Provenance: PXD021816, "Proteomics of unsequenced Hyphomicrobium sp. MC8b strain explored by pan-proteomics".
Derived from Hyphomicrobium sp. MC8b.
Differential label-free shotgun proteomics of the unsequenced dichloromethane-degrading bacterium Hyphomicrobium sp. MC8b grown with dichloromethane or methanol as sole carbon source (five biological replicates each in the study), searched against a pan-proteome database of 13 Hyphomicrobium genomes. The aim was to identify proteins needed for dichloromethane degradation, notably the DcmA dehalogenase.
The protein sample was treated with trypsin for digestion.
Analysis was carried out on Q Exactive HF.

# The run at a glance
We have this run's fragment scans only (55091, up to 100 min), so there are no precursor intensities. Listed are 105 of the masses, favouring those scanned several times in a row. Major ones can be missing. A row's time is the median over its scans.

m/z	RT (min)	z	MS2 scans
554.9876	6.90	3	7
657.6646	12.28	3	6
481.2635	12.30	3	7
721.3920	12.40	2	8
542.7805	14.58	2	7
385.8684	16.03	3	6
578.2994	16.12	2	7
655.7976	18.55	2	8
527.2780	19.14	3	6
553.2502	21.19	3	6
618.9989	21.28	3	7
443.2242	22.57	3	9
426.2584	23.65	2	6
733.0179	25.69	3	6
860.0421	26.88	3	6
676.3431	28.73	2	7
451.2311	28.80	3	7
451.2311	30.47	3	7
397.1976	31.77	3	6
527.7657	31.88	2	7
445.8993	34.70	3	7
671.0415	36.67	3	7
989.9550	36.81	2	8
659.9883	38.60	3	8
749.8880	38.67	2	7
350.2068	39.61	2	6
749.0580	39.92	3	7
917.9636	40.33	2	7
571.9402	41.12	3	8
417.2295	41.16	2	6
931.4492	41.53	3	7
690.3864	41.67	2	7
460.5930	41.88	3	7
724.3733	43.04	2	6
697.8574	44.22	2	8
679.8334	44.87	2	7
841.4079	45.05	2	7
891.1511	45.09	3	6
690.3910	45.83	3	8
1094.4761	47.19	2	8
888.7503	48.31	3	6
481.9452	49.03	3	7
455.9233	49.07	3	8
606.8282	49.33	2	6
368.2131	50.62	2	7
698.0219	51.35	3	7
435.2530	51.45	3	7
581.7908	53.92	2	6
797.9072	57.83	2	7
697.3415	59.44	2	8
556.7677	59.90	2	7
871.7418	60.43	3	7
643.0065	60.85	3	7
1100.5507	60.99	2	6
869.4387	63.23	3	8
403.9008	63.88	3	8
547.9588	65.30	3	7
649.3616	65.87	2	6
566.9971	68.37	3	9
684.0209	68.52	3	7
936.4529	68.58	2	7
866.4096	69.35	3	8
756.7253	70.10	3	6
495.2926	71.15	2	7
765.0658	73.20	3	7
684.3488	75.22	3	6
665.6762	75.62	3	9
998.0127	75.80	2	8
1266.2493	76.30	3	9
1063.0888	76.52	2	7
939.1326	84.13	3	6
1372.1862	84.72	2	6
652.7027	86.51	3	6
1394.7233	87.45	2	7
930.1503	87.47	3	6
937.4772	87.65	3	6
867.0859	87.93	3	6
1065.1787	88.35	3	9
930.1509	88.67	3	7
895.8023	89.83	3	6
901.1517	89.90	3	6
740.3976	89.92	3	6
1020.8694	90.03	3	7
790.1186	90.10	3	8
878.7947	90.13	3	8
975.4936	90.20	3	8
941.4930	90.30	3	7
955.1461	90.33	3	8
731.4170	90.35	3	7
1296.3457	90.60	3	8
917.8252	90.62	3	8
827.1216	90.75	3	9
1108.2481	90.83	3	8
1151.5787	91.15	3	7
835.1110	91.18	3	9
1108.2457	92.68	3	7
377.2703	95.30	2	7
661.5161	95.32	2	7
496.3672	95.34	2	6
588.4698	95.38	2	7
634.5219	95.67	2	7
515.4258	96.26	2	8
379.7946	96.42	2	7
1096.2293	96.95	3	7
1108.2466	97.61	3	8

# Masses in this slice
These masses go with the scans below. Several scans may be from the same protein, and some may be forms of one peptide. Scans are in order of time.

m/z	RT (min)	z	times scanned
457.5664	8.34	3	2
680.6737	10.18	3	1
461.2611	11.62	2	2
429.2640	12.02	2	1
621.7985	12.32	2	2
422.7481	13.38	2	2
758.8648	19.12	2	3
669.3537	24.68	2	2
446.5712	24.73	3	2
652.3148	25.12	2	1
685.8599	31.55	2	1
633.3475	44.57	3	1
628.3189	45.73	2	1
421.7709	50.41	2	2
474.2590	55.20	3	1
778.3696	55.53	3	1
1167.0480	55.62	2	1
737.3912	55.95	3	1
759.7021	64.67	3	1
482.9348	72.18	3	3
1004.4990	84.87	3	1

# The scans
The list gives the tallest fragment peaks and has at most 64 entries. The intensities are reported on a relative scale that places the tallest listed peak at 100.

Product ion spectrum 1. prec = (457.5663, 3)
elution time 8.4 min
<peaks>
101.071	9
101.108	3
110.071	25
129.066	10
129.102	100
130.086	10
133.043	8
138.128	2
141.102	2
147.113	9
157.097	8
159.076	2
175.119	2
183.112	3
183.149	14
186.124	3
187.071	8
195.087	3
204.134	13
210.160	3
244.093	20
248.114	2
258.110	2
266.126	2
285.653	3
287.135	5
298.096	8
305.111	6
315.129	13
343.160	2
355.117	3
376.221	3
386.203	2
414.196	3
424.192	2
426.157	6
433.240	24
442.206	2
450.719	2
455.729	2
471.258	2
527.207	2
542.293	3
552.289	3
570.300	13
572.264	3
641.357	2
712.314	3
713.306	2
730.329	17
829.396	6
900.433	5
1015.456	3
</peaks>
Peak annotations: 147.113 y1 +K, 204.134 y2 +G, 376.221 y4 +AT, 433.240 y5 +G, 570.300 y6 +H, 285.653 y6²⁺, 730.329 y7 +C[Carbamidomethyl], 829.396 y8 +V, 900.433 y9 +A, 450.719 y9²⁺, 1015.456 y10 +D, 572.264 y12²⁺ +GA, 471.258 b5, 542.293 b6 +A, 641.357 b7 +V, 129.102 y1-H2O, 130.086 y1-NH3, 186.124 y2-H2O, 552.289 y6-H2O, 712.314 y7-H2O, 713.306 y7-NH3, 442.206 y9-NH3²⁺, 210.160 b2-H2O, 101.108 a1, 244.093 int(GAD), 258.110 int(ADA), 266.126 int(HGA), 287.135 int(GATG), 315.129 int(GADA), 343.160 int(VGAD), 355.117 int(C[Carbamidomethyl]HG), 426.157 int(C[Carbamidomethyl]HGA), 110.071 imm. H, 133.043 imm. C(cam)
What it could be:
  KVGADAVC[Carbamidomethyl]HGATGK (confidence 99%)
Source protein: Argininosuccinate synthase (argG, N0BHP6, Hyphomicrobium denitrificans)

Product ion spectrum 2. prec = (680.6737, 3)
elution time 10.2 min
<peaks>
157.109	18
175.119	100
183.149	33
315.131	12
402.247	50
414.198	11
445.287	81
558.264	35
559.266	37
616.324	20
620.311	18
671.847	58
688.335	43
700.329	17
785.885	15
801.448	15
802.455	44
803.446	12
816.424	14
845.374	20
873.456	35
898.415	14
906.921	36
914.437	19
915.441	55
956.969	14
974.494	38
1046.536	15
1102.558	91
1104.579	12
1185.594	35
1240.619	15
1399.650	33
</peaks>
Compared with scan 1, the neutral mass is about 669.32 Da heavier. Shifted by that mass, divided by the ion's charge: that scan's y1 to 816.424 (y7 here), y2 to 873.456 (y8 here), y5 to 1102.558 (y11 here), y6²⁺ to 620.311 (y12²⁺ here), y7 to 1399.650 (y13 here).
Peak annotations: 175.119 y1 +R, 402.247 y3 +QV, 688.335 y6 +GND, 816.424 y7 +K, 873.456 y8 +G, 974.494 y9 +T, 1102.558 y11 +GA, 620.311 y12²⁺ +H, 1399.650 y13 +C[Carbamidomethyl], 700.329 y13²⁺, 906.921 y18²⁺, 157.109 y1-H2O, 898.415 y18-NH3²⁺, 315.131 int(GADA)
What it could be:
  KVGADAVC[Carbamidomethyl]HGATGKGNDQVR (confidence 99%)
Source protein: Argininosuccinate synthase (argG, N0BHP6, Hyphomicrobium denitrificans)

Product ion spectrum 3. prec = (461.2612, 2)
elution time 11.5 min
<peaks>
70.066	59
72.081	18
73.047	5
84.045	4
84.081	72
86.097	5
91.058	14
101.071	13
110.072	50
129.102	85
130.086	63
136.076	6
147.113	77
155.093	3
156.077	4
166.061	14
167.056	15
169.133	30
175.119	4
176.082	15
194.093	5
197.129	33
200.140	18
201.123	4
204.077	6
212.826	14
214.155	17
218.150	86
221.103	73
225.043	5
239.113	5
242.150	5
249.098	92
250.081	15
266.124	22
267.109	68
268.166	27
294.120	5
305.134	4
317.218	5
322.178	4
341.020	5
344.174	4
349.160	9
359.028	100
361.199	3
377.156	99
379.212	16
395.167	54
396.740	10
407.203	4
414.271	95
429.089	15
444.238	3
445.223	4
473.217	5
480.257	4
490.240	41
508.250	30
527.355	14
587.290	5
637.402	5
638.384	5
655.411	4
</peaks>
Peak annotations: none
What it could be: none found

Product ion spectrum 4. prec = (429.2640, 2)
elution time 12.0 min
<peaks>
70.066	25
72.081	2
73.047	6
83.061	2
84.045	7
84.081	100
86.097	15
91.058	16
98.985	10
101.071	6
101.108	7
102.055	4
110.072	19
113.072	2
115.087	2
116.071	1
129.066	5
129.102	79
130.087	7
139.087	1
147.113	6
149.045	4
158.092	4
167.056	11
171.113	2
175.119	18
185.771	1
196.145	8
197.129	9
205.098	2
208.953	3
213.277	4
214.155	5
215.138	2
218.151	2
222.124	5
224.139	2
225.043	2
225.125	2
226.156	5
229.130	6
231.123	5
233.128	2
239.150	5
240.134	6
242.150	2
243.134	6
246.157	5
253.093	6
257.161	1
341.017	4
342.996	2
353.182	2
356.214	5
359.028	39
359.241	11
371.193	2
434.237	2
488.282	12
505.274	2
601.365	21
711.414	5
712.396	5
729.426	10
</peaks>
Peak annotations: 175.119 y1 +R, 246.157 y2 +A, 359.241 y3 +I, 488.282 y4 +E, 601.365 y5 +I, 729.426 y6 +Q, 257.161 b2 +KQ, 158.092 y1-NH3, 229.130 y2-NH3, 711.414 y6-H2O, 712.396 y6-NH3, 356.214 y6-H2O²⁺, 239.150 b2-H2O, 240.134 b2-NH3, 101.108 a1, 353.182 int(QIE-H2O), 371.193 int(QIE), 84.045 imm. E-H2O, 84.081 imm. K-NH3, 86.097 imm. L/I, 101.071 imm. Q, 102.055 imm. E
What it could be:
  KQIEIAR (confidence 99%)
Source protein: a variant or close relative of Argininosuccinate synthase (argG, N0BHP6, Hyphomicrobium denitrificans)

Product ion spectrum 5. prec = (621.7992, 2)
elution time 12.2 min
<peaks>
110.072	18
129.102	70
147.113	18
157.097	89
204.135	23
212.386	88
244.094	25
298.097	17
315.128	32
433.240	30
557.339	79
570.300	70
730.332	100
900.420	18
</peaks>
Against scan 1, this peptide measures about 128.09 Da lighter. The peaks in common include that scan's y1, y2, y5, y6 and y7.
Peak annotations: 147.113 y1 +K, 204.135 y2 +G, 433.240 y5 +GAT, 570.300 y6 +H, 730.332 y7 +C[Carbamidomethyl], 157.097 b2 +VG, 129.102 a2, 244.094 int(GAD), 298.097 int(C[Carbamidomethyl]H), 315.128 int(GADA), 110.072 imm. H
What it could be:
  VGADAVC[Carbamidomethyl]HGATGK (confidence 99%)
Source protein: Argininosuccinate synthase (argG, N0BHP6, Hyphomicrobium denitrificans)

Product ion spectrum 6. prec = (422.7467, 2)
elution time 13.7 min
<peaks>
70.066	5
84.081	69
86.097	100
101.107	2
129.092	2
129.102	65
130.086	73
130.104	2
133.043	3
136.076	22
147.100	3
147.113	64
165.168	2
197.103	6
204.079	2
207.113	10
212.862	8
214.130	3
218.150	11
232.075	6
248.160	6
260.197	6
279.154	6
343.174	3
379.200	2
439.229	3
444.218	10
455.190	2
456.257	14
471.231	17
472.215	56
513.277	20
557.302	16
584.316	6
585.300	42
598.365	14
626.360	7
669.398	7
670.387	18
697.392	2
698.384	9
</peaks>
Peak annotations: 147.113 y1 +K, 260.197 y2 +L, 214.130 b2 +GR, 343.174 b3 +E, 472.215 b4 +E, 585.300 b5 +L, 698.384 b6 +L, 129.102 y1-H2O, 130.086 y1-NH3, 197.103 b2-NH3, 455.190 b4-NH3, 444.218 a4, 557.302 a5, 670.387 a6, 84.081 imm. K-NH3, 86.097 imm. L/I, 101.107 imm. K, 130.104 y1-H2O 13C
What it could be:
  GREELLK (confidence 98%)
Source protein: Argininosuccinate synthase (argG, N0BHP6, Hyphomicrobium denitrificans)

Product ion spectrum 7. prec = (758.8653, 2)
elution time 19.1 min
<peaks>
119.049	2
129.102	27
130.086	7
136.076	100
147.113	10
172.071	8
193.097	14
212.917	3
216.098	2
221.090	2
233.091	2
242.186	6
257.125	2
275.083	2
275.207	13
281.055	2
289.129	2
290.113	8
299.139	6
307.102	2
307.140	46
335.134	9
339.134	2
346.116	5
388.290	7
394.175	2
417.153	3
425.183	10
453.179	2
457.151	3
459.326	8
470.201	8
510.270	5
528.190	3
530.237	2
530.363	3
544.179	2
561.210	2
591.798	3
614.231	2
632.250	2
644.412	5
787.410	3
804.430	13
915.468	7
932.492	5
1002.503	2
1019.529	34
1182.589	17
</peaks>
Peak annotations: none
What it could be: no confident match

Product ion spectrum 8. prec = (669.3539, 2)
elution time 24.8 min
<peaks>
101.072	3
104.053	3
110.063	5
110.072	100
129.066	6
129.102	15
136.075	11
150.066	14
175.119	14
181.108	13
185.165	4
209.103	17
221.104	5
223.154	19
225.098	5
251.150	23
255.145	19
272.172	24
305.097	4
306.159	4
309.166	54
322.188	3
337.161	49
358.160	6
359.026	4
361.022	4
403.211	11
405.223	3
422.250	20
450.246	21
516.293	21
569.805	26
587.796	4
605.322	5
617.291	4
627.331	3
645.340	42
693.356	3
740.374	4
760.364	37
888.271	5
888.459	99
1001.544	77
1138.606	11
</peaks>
Peak annotations: 175.119 y1 +R, 272.172 y2 +P, 403.211 y3 +M, 516.293 y4 +I, 645.340 y5 +E, 760.364 y6 +D, 888.459 y7 +K, 1001.544 y8 +L, 1138.606 y9 +H, 569.805 y9²⁺, 605.322 y10²⁺ +A, 129.066 b2 +GA, 337.161 b4 +AH, 450.246 b5 +L, 255.145 y2-NH3, 627.331 y5-H2O, 101.072 a2, 309.166 a4, 422.250 a5, 181.108 int(AH-CO), 209.103 int(AH), 223.154 int(HL-CO), 251.150 int(HL), 322.188 int(AHL), 358.160 int(DEI), 104.053 imm. M, 110.072 imm. H
What it could be:
  GAAHLKDEIMPR (confidence 99%)
Source protein: Argininosuccinate synthase (argG, N0BHP6, Hyphomicrobium denitrificans)

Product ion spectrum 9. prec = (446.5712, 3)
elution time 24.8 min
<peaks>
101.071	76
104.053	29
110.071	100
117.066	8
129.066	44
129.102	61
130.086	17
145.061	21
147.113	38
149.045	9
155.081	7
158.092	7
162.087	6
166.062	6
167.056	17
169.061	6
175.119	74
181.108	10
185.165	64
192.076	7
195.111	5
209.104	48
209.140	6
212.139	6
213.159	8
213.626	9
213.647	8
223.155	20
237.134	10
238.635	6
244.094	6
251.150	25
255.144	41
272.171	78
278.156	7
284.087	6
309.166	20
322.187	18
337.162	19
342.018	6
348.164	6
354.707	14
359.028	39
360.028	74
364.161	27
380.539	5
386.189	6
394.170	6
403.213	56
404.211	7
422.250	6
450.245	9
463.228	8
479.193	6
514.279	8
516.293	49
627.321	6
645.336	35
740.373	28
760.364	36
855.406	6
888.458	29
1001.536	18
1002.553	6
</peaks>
Same neutral mass as scan 8, at another charge and at about the same time. The peaks in common include scan 8's y1, y2, y3, y4, y5, y6, y7 and y8.
Peak annotations: 175.119 y1 +R, 272.171 y2 +P, 403.213 y3 +M, 516.293 y4 +I, 645.336 y5 +E, 760.364 y6 +D, 888.458 y7 +K, 1001.536 y8 +L, 129.066 b2 +GA, 337.162 b4 +AH, 450.245 b5 +L, 158.092 y1-NH3, 255.144 y2-NH3, 386.189 y3-NH3, 627.321 y5-H2O, 101.071 a2, 309.166 a4, 422.250 a5, 181.108 int(AH-CO), 209.104 int(AH), 223.155 int(HL-CO), 251.150 int(HL), 322.187 int(AHL), 104.053 imm. M, 110.071 imm. H
What it could be:
  GAAHLKDEIMPR (confidence 99%)
Source protein: Argininosuccinate synthase (argG, N0BHP6, Hyphomicrobium denitrificans)

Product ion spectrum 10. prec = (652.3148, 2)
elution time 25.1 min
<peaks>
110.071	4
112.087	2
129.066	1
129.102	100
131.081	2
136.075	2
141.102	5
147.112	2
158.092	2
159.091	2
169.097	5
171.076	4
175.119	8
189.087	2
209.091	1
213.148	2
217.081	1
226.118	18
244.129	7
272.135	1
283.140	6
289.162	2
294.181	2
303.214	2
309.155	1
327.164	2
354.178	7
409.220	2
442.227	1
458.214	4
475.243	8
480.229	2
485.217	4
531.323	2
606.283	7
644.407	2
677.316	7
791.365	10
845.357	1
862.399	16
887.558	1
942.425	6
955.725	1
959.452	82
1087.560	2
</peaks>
Peak annotations: 175.119 y1 +R, 289.162 y3 +GG, 475.243 y4 +W, 606.283 y5 +M, 677.316 y6 +A, 791.365 y7 +N, 862.399 y8 +A, 959.452 y9 +P, 480.229 y9²⁺, 1087.560 y10 +K, 217.081 b2 +TD, 442.227 b4 +KP, 158.092 y1-NH3, 272.135 y3-NH3, 458.214 y4-NH3, 942.425 y9-NH3, 327.164 b3-H2O, 189.087 a2, 141.102 int(PA-CO), 169.097 int(PA), 244.129 int(DK), 283.140 int(PAN), 354.178 int(PANA), 485.217 int(PANAM), 112.087 imm. R-NH3, 159.091 imm. W
What it could be:
  TDKPANAMWGGR (confidence 99%)

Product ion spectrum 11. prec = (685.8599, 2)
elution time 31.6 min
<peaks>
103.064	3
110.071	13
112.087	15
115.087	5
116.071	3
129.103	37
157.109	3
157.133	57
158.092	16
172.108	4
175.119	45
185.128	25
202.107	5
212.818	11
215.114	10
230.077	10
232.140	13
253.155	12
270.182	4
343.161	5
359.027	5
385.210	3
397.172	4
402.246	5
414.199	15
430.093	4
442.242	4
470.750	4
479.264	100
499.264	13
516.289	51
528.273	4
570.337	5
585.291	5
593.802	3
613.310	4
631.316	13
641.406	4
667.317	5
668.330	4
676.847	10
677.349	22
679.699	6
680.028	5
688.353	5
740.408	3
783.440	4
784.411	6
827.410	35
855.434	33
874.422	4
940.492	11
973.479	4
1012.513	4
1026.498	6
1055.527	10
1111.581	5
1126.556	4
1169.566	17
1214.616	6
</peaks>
Peak annotations: 175.119 y1 +R, 232.140 y2 +G, 402.246 y4 +GI, 516.289 y5 +N, 631.316 y6 +D, 479.264 y9²⁺ +LGR, 593.802 y11²⁺ +ND, 185.128 b2 +AL, 414.199 b4 +ND, 740.408 b7 +LGR, 855.434 b8 +D, 1026.498 b10 +NG, 157.109 y1-H2O, 158.092 y1-NH3, 215.114 y2-NH3, 499.264 y5-NH3, 613.310 y6-H2O, 385.210 y7-H2O²⁺, 827.410 y8-NH3, 940.492 y9-NH3, 470.750 y9-NH3²⁺, 1055.527 y10-NH3, 1169.566 y11-NH3, 585.291 y11-NH3²⁺, 397.172 b4-NH3, 157.133 a2, 677.349 precursor-NH3²⁺, 230.077 int(ND), 343.161 int(LND), 442.242 int(DLGR), 112.087 imm. R-NH3
What it could be:
  ALNDLGRDNGIGR (confidence 99%)
Source protein: Argininosuccinate synthase (argG, N0BHP6, Hyphomicrobium denitrificans)

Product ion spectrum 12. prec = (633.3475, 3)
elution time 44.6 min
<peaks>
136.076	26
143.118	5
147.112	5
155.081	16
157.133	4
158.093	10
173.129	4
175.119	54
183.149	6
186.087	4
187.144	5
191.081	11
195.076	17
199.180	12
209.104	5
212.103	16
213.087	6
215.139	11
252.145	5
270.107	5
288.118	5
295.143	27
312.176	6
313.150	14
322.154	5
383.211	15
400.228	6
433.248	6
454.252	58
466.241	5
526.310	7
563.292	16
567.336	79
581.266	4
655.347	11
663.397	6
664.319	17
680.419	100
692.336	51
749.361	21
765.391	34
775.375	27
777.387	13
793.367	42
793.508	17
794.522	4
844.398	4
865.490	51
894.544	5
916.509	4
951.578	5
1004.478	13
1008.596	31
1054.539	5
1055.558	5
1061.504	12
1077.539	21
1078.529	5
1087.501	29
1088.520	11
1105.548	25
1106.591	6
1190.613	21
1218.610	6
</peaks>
Peak annotations: 175.119 y1 +R, 312.176 y2 +H, 383.211 y3 +A, 454.252 y4 +A, 567.336 y5 +L, 680.419 y6 +L, 793.508 y7 +I, 894.544 y8 +T, 951.578 y9 +G, 1008.596 y10 +G, 400.228 b4, 563.292 b5 +Y, 692.336 b6 +E, 1004.478 b10, 1218.610 b12 +TI, 158.093 y1-NH3, 663.397 y6-NH3, 775.375 b7-H2O, 1190.613 a12, 155.081 int(PG), 187.144 int(TI-CO), 209.104 int(AH), 212.103 int(PGG), 215.139 int(TI), 313.150 int(TPGG), 136.076 imm. Y
What it could be:
  SRGVYETPGGTILLAAHR (confidence 99%)
Source protein: Argininosuccinate synthase (argG, N0BHP6, Hyphomicrobium denitrificans)

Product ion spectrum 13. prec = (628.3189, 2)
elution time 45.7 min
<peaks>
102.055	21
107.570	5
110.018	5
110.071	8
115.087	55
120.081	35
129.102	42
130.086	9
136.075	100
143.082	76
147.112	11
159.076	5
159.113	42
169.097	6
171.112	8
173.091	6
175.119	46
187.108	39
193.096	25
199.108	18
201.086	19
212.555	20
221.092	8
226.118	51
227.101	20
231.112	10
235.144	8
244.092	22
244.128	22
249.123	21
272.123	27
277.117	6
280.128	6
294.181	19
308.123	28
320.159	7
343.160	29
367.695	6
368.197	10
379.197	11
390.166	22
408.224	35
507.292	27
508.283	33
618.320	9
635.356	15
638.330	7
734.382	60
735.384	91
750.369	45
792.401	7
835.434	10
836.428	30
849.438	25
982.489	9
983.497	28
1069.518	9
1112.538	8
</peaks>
Peak annotations: 147.112 y1 +K, 294.181 y2 +F, 408.224 y3 +N, 507.292 y4 +V, 635.356 y5 +Q, 750.369 y6 +D, 849.438 y7 +V, 1069.518 y9 +GY, 187.108 b2 +VS, 244.128 b3 +G, 129.102 y1-H2O, 130.086 y1-NH3, 618.320 y5-NH3, 169.097 b2-H2O, 226.118 b3-H2O, 159.113 a2, 308.123 int(SGY), 320.159 int(GYV), 343.160 int(VDQ), 120.081 imm. F, 136.075 imm. Y
What it could be:
  VSGYVDQVNFK (confidence 99%)
Source protein: RND family efflux transporter, MFP subunit (SAMN04488557_1867, A0A1I7NEW4, Hyphomicrobium facile)

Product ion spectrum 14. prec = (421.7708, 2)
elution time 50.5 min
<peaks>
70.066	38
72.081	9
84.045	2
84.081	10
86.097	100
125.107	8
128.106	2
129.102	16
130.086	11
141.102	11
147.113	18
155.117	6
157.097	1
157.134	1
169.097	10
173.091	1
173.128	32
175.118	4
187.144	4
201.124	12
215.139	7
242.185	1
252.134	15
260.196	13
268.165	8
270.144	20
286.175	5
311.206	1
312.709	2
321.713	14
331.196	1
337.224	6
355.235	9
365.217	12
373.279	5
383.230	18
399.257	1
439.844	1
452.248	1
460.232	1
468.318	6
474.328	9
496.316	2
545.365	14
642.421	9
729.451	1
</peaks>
Peak annotations: 147.113 y1 +K, 260.196 y2 +L, 373.279 y3 +L, 474.328 y4 +T, 545.365 y5 +A, 642.421 y6 +P, 321.713 y6²⁺, 729.451 y7 +S, 201.124 b2 +LS, 129.102 y1-H2O, 130.086 y1-NH3, 242.185 y2-H2O, 312.709 y6-H2O²⁺, 452.248 b5-H2O, 173.128 a2, 141.102 int(PA-CO), 169.097 int(PA), 173.091 int(AT), 187.144 int(TL-CO), 215.139 int(TL), 252.134 int(PAT-H2O), 268.165 int(ATL-H2O), 270.144 int(PAT), 286.175 int(ATL), 383.230 int(PATL), 399.257 int(ATLL), 496.316 int(PATLL), 70.066 imm. P, 84.081 imm. K-NH3, 86.097 imm. L/I
What it could be:
  LSPATLLK (confidence 99%)
Source protein: a variant or close relative of Argininosuccinate synthase (argG, N0BHP6, Hyphomicrobium denitrificans)

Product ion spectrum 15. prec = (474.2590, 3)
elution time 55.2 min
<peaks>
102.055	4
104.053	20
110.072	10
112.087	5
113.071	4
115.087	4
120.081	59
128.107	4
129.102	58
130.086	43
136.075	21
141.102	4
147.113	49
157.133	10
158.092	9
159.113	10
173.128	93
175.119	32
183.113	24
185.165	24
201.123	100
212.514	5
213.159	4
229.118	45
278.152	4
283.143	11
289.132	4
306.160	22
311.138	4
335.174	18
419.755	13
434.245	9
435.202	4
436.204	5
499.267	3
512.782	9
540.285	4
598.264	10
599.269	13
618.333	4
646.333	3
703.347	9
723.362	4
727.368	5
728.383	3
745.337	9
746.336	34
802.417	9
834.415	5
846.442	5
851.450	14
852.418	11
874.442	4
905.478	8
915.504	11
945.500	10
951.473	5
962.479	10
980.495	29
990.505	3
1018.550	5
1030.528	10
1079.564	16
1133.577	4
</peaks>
Peak annotations: 147.113 y1 +K, 278.152 y2 +M, 335.174 y3 +G, 434.245 y4 +V, 851.450 y7 +NRF, 980.495 y8 +E, 1079.564 y9 +V, 540.285 y9²⁺, 229.118 b2 +LD, 129.102 y1-H2O, 130.086 y1-NH3, 962.479 y8-H2O, 201.123 a2, 185.165 int(LV-CO), 213.159 int(LV), 435.202 int(FVGM), 102.055 imm. E, 104.053 imm. M, 112.087 imm. R-NH3, 120.081 imm. F
What it could be:
  LDLVENRFVGMK (confidence 50%)
  IDLVENRFVGMK (confidence 50%)
Source protein: Argininosuccinate synthase (argG, N0BHP6, Hyphomicrobium denitrificans)

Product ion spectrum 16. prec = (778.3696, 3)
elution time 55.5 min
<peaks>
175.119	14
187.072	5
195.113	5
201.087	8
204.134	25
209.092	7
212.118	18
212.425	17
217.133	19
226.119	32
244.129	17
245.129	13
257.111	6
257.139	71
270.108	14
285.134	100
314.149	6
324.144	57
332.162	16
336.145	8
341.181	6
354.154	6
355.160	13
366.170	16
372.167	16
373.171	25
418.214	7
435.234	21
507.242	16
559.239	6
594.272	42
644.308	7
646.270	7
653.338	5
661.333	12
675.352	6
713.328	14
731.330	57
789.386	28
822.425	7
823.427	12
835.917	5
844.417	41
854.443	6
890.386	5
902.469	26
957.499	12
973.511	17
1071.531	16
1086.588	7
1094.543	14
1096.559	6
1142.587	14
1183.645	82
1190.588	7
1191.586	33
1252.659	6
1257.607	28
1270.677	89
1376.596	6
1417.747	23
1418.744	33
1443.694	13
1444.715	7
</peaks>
Peak annotations: 204.134 y2 +GK, 507.242 y5 +SSE, 594.272 y6 +S, 731.330 y7 +H, 366.170 y7²⁺, 844.417 y8 +L, 957.499 y9 +L, 1071.531 y10 +N, 1142.587 y11 +A, 1257.607 y12 +D, 1443.694 y14 +SV, 244.129 b2 +DK, 373.171 b3 +E, 559.239 b5 +GE, 646.270 b6 +S, 372.167 b7²⁺ +P, 890.386 b8 +F, 1376.596 b13, 713.328 y7-H2O, 835.917 y16-NH3²⁺, 226.119 b2-H2O, 355.160 b3-H2O, 314.149 int(SPF-H2O), 332.162 int(SPF)
What it could be:
  DKEGESPFSVDANLLHSSSEGK (confidence 99%)
Source protein: a variant or close relative of Argininosuccinate synthase (argG, N0BHP6, Hyphomicrobium denitrificans)
Likely also present: HFSPLAIGAPEPYR, 2+, precursor 777.91. Ions: 175.119 y1, 285.134 b2, 435.234 y3, 653.338 b6, 661.333 y5, 789.386 y7, 902.469 y8, 973.511 y9, 1086.588 y10, 1183.645 y11, 1270.677 y12, 1417.747 y13

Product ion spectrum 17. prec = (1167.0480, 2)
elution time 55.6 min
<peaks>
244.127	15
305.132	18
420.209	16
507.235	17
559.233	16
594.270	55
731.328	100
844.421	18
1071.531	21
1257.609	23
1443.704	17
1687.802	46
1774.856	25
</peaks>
The same neutral mass as scan 16, in a different charge state and at about the same time. Shared peaks include that scan's b5, y5, y6, y7, y8, y10, y12 and y14.
Peak annotations: 420.209 y4, 507.235 y5 +S, 594.270 y6 +S, 731.328 y7 +H, 844.421 y8 +L, 1071.531 y10 +NL, 1257.609 y12 +DA, 1443.704 y14 +SV, 1687.802 y16 +PF, 1774.856 y17 +S, 244.127 b2 +DK, 559.233 b5 +EGE
What it could be:
  DKEGESPFSVDANLLHSSSEGK (confidence 99%)
Source protein: a variant or close relative of Argininosuccinate synthase (argG, N0BHP6, Hyphomicrobium denitrificans)

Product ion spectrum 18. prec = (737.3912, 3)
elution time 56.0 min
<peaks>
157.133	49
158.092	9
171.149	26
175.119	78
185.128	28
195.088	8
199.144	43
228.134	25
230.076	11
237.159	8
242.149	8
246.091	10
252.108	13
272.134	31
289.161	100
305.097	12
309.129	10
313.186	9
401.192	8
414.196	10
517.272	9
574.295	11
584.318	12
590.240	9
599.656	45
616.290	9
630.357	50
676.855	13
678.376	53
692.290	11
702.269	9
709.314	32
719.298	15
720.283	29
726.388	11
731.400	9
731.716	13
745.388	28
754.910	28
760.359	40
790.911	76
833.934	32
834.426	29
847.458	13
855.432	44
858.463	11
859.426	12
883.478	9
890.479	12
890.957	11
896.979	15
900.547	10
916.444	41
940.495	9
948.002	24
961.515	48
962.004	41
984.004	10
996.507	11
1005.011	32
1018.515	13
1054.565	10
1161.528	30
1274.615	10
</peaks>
Peak annotations: 175.119 y1 +R, 289.161 y2 +N, 517.272 y4 +VE, 630.357 y5 +L, 745.388 y6 +D, 858.463 y7 +L, 678.376 y12²⁺, 185.128 b2 +AL, 414.196 b4 +ND, 855.432 b8, 676.855 b13²⁺, 790.911 b15²⁺ +LD, 847.458 b16²⁺ +L, 896.979 b17²⁺ +V, 961.515 b18²⁺ +E, 1018.515 b19²⁺ +N, 158.092 y1-NH3, 272.134 y2-NH3, 1054.565 y9-NH3, 584.318 y10-NH3²⁺, 833.934 y15-NH3²⁺, 890.479 y16-NH3²⁺, 948.002 y17-NH3²⁺, 1005.011 y18-NH3²⁺, 157.133 a2, 731.400 precursor-H2O³⁺, 731.716 precursor-NH3³⁺, 228.134 int(LN), 230.076 int(ND)
What it could be:
  ALNDLGRDNGIGRLDLVENR (confidence 50%)
  ALNDLGRDNGIGRIDLVENR (confidence 50%)
Source protein: Argininosuccinate synthase (argG, N0BHP6, Hyphomicrobium denitrificans)

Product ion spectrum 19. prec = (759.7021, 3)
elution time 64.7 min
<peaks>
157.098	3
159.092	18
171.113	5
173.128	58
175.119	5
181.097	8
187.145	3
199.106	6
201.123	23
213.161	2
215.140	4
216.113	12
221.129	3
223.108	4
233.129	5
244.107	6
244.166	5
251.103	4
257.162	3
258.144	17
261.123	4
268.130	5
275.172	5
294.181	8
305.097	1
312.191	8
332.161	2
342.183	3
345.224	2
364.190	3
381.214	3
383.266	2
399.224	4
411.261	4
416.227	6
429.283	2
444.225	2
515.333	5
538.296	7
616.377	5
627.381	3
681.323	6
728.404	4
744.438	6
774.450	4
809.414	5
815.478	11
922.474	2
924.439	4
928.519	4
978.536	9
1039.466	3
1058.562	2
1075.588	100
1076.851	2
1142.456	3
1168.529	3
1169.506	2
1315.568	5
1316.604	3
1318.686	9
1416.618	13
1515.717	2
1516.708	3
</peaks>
Peak annotations: 275.172 y2 +QK, 681.323 y6, 809.414 y7 +K, 924.439 y8 +D, 1039.466 y9 +D, 1168.529 y10 +E, 1315.568 y11 +F, 1416.618 y12 +T, 1515.717 y13 +V, 201.123 b2 +SL, 364.190 b3 +Y, 257.162 y2-H2O, 258.144 y2-NH3, 268.130 y4-H2O²⁺, 332.161 y6-H2O²⁺, 173.128 a2, 294.181 int(PTL-H2O), 312.191 int(PTL), 399.224 int(SPTL), 411.261 int(PTLV), 1516.708 y13 13C
What it could be:
  SLYSPTLVTFEDDKGAYDQK (confidence 99%)
Source protein: Argininosuccinate synthase (argG, N0BHP6, Hyphomicrobium denitrificans)

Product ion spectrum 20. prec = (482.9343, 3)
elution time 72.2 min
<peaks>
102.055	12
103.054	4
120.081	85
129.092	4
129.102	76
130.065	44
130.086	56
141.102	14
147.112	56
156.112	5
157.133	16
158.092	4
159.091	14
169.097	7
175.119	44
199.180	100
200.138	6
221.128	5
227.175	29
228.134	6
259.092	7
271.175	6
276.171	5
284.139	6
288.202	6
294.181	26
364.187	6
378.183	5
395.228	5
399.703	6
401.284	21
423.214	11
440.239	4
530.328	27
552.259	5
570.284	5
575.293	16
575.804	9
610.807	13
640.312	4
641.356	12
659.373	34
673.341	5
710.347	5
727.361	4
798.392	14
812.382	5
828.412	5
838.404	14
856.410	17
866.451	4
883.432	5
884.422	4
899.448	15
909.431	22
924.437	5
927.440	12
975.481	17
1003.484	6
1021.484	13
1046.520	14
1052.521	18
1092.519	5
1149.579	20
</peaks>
Peak annotations: 147.112 y1 +K, 294.181 y2 +F, 710.347 y5 +E[Methyl]WS, 866.451 y6 +R, 1052.521 y7 +W, 1149.579 y8 +P, 575.293 y8²⁺, 610.807 y9²⁺ +A, 227.175 b2 +II, 129.102 y1-H2O, 130.086 y1-NH3, 276.171 y2-H2O, 364.187 y3-NH3, 199.180 a2, 141.102 int(AP-CO), 169.097 int(AP), 284.139 int(PW), 440.239 int(PWR), 856.410 int(PWRE[Methyl]WS), 120.081 imm. F, 159.091 imm. W
What it could be:
  IIAPWRE[Methyl]WSFK (confidence 70%)
  IIAPWR[Methyl]EWSFK (confidence 5%)
Source protein: Argininosuccinate synthase (argG, N0BHP6, Hyphomicrobium denitrificans), if the peptide is right

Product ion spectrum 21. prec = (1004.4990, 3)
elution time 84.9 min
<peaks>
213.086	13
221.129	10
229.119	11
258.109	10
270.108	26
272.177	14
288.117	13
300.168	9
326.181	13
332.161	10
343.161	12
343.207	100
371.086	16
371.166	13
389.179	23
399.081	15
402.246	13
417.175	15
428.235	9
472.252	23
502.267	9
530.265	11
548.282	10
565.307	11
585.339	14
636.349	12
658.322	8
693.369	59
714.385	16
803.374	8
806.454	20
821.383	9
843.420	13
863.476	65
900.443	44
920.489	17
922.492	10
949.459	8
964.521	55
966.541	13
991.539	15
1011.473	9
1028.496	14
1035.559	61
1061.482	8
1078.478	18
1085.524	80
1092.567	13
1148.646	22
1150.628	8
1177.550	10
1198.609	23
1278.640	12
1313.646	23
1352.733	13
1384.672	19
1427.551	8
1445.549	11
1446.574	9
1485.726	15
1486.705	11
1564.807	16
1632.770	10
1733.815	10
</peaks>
Peak annotations: 343.207 y3 +PAR, 472.252 y4 +E, 585.339 y5 +L, 714.385 y6 +E, 843.420 y7 +E, 900.443 y8 +G, 1028.496 y9 +Q, 1085.524 y10 +G, 1198.609 y11 +L, 1313.646 y12 +D, 1384.672 y13 +A, 1485.726 y14 +T, 1632.770 y15 +F, 1733.815 y16 +T, 300.168 b2 +WL, 428.235 b3 +Q, 658.322 b5 +ET, 821.383 b6 +Y, 949.459 b8 +GA, 1078.478 b9 +E, 1177.550 b10 +V, 326.181 y3-NH3, 1011.473 y9-NH3, 803.374 b6-H2O, 272.177 a2, 229.119 int(EV), 258.109 int(QE), 270.108 int(TAD-H2O), 288.117 int(TAD)
What it could be:
  WLQETYGAEVVTFTADLGQGEELEPAR as its M+2 isotope (confidence 90%)
Source protein: Argininosuccinate synthase (argG, N0BHP6, Hyphomicrobium denitrificans)

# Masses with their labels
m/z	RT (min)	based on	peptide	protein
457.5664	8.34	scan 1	KVGADAVC[Carbamidomethyl]HGATGK	argG
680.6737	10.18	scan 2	KVGADAVC[Carbamidomethyl]HGATGKGNDQVR	argG
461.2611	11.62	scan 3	unlabelled	-
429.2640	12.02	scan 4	KQIEIAR	a variant or close relative of argG
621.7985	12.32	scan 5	VGADAVC[Carbamidomethyl]HGATGK	argG
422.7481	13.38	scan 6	GREELLK	argG
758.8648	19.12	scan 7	unlabelled	-
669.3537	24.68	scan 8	GAAHLKDEIMPR	argG
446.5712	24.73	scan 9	GAAHLKDEIMPR	argG
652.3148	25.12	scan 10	TDKPANAMWGGR	-
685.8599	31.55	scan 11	ALNDLGRDNGIGR	argG
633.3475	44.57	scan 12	SRGVYETPGGTILLAAHR	argG
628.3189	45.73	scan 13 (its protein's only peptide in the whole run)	VSGYVDQVNFK	RND family efflux transporter, MFP subunit (A0A1I7NEW4) (rests on one peptide)
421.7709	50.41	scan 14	LSPATLLK	a variant or close relative of argG
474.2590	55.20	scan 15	LDLVENRFVGMK (I or L uncertain)	argG
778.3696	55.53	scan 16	DKEGESPFSVDANLLHSSSEGK	a variant or close relative of argG
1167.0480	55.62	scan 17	DKEGESPFSVDANLLHSSSEGK	a variant or close relative of argG
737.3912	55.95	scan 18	ALNDLGRDNGIGRLDLVENR (I or L uncertain)	argG
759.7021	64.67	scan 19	SLYSPTLVTFEDDKGAYDQK	argG
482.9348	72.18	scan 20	IIAPWRE[Methyl]WSFK (uncertain)	argG, if the peptide is right
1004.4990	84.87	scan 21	WLQETYGAEVVTFTADLGQGEELEPAR as its M+2 isotope	argG

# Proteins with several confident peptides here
- Scans 1, 2, 4, 5, 6, 8, 9, 11, 12, 14, 15, 16, 17, 18, 19 and 21: 14 peptides of Argininosuccinate synthase (argG, N0BHP6, Hyphomicrobium denitrificans) or of its close relatives. Scan 20 may belong here too.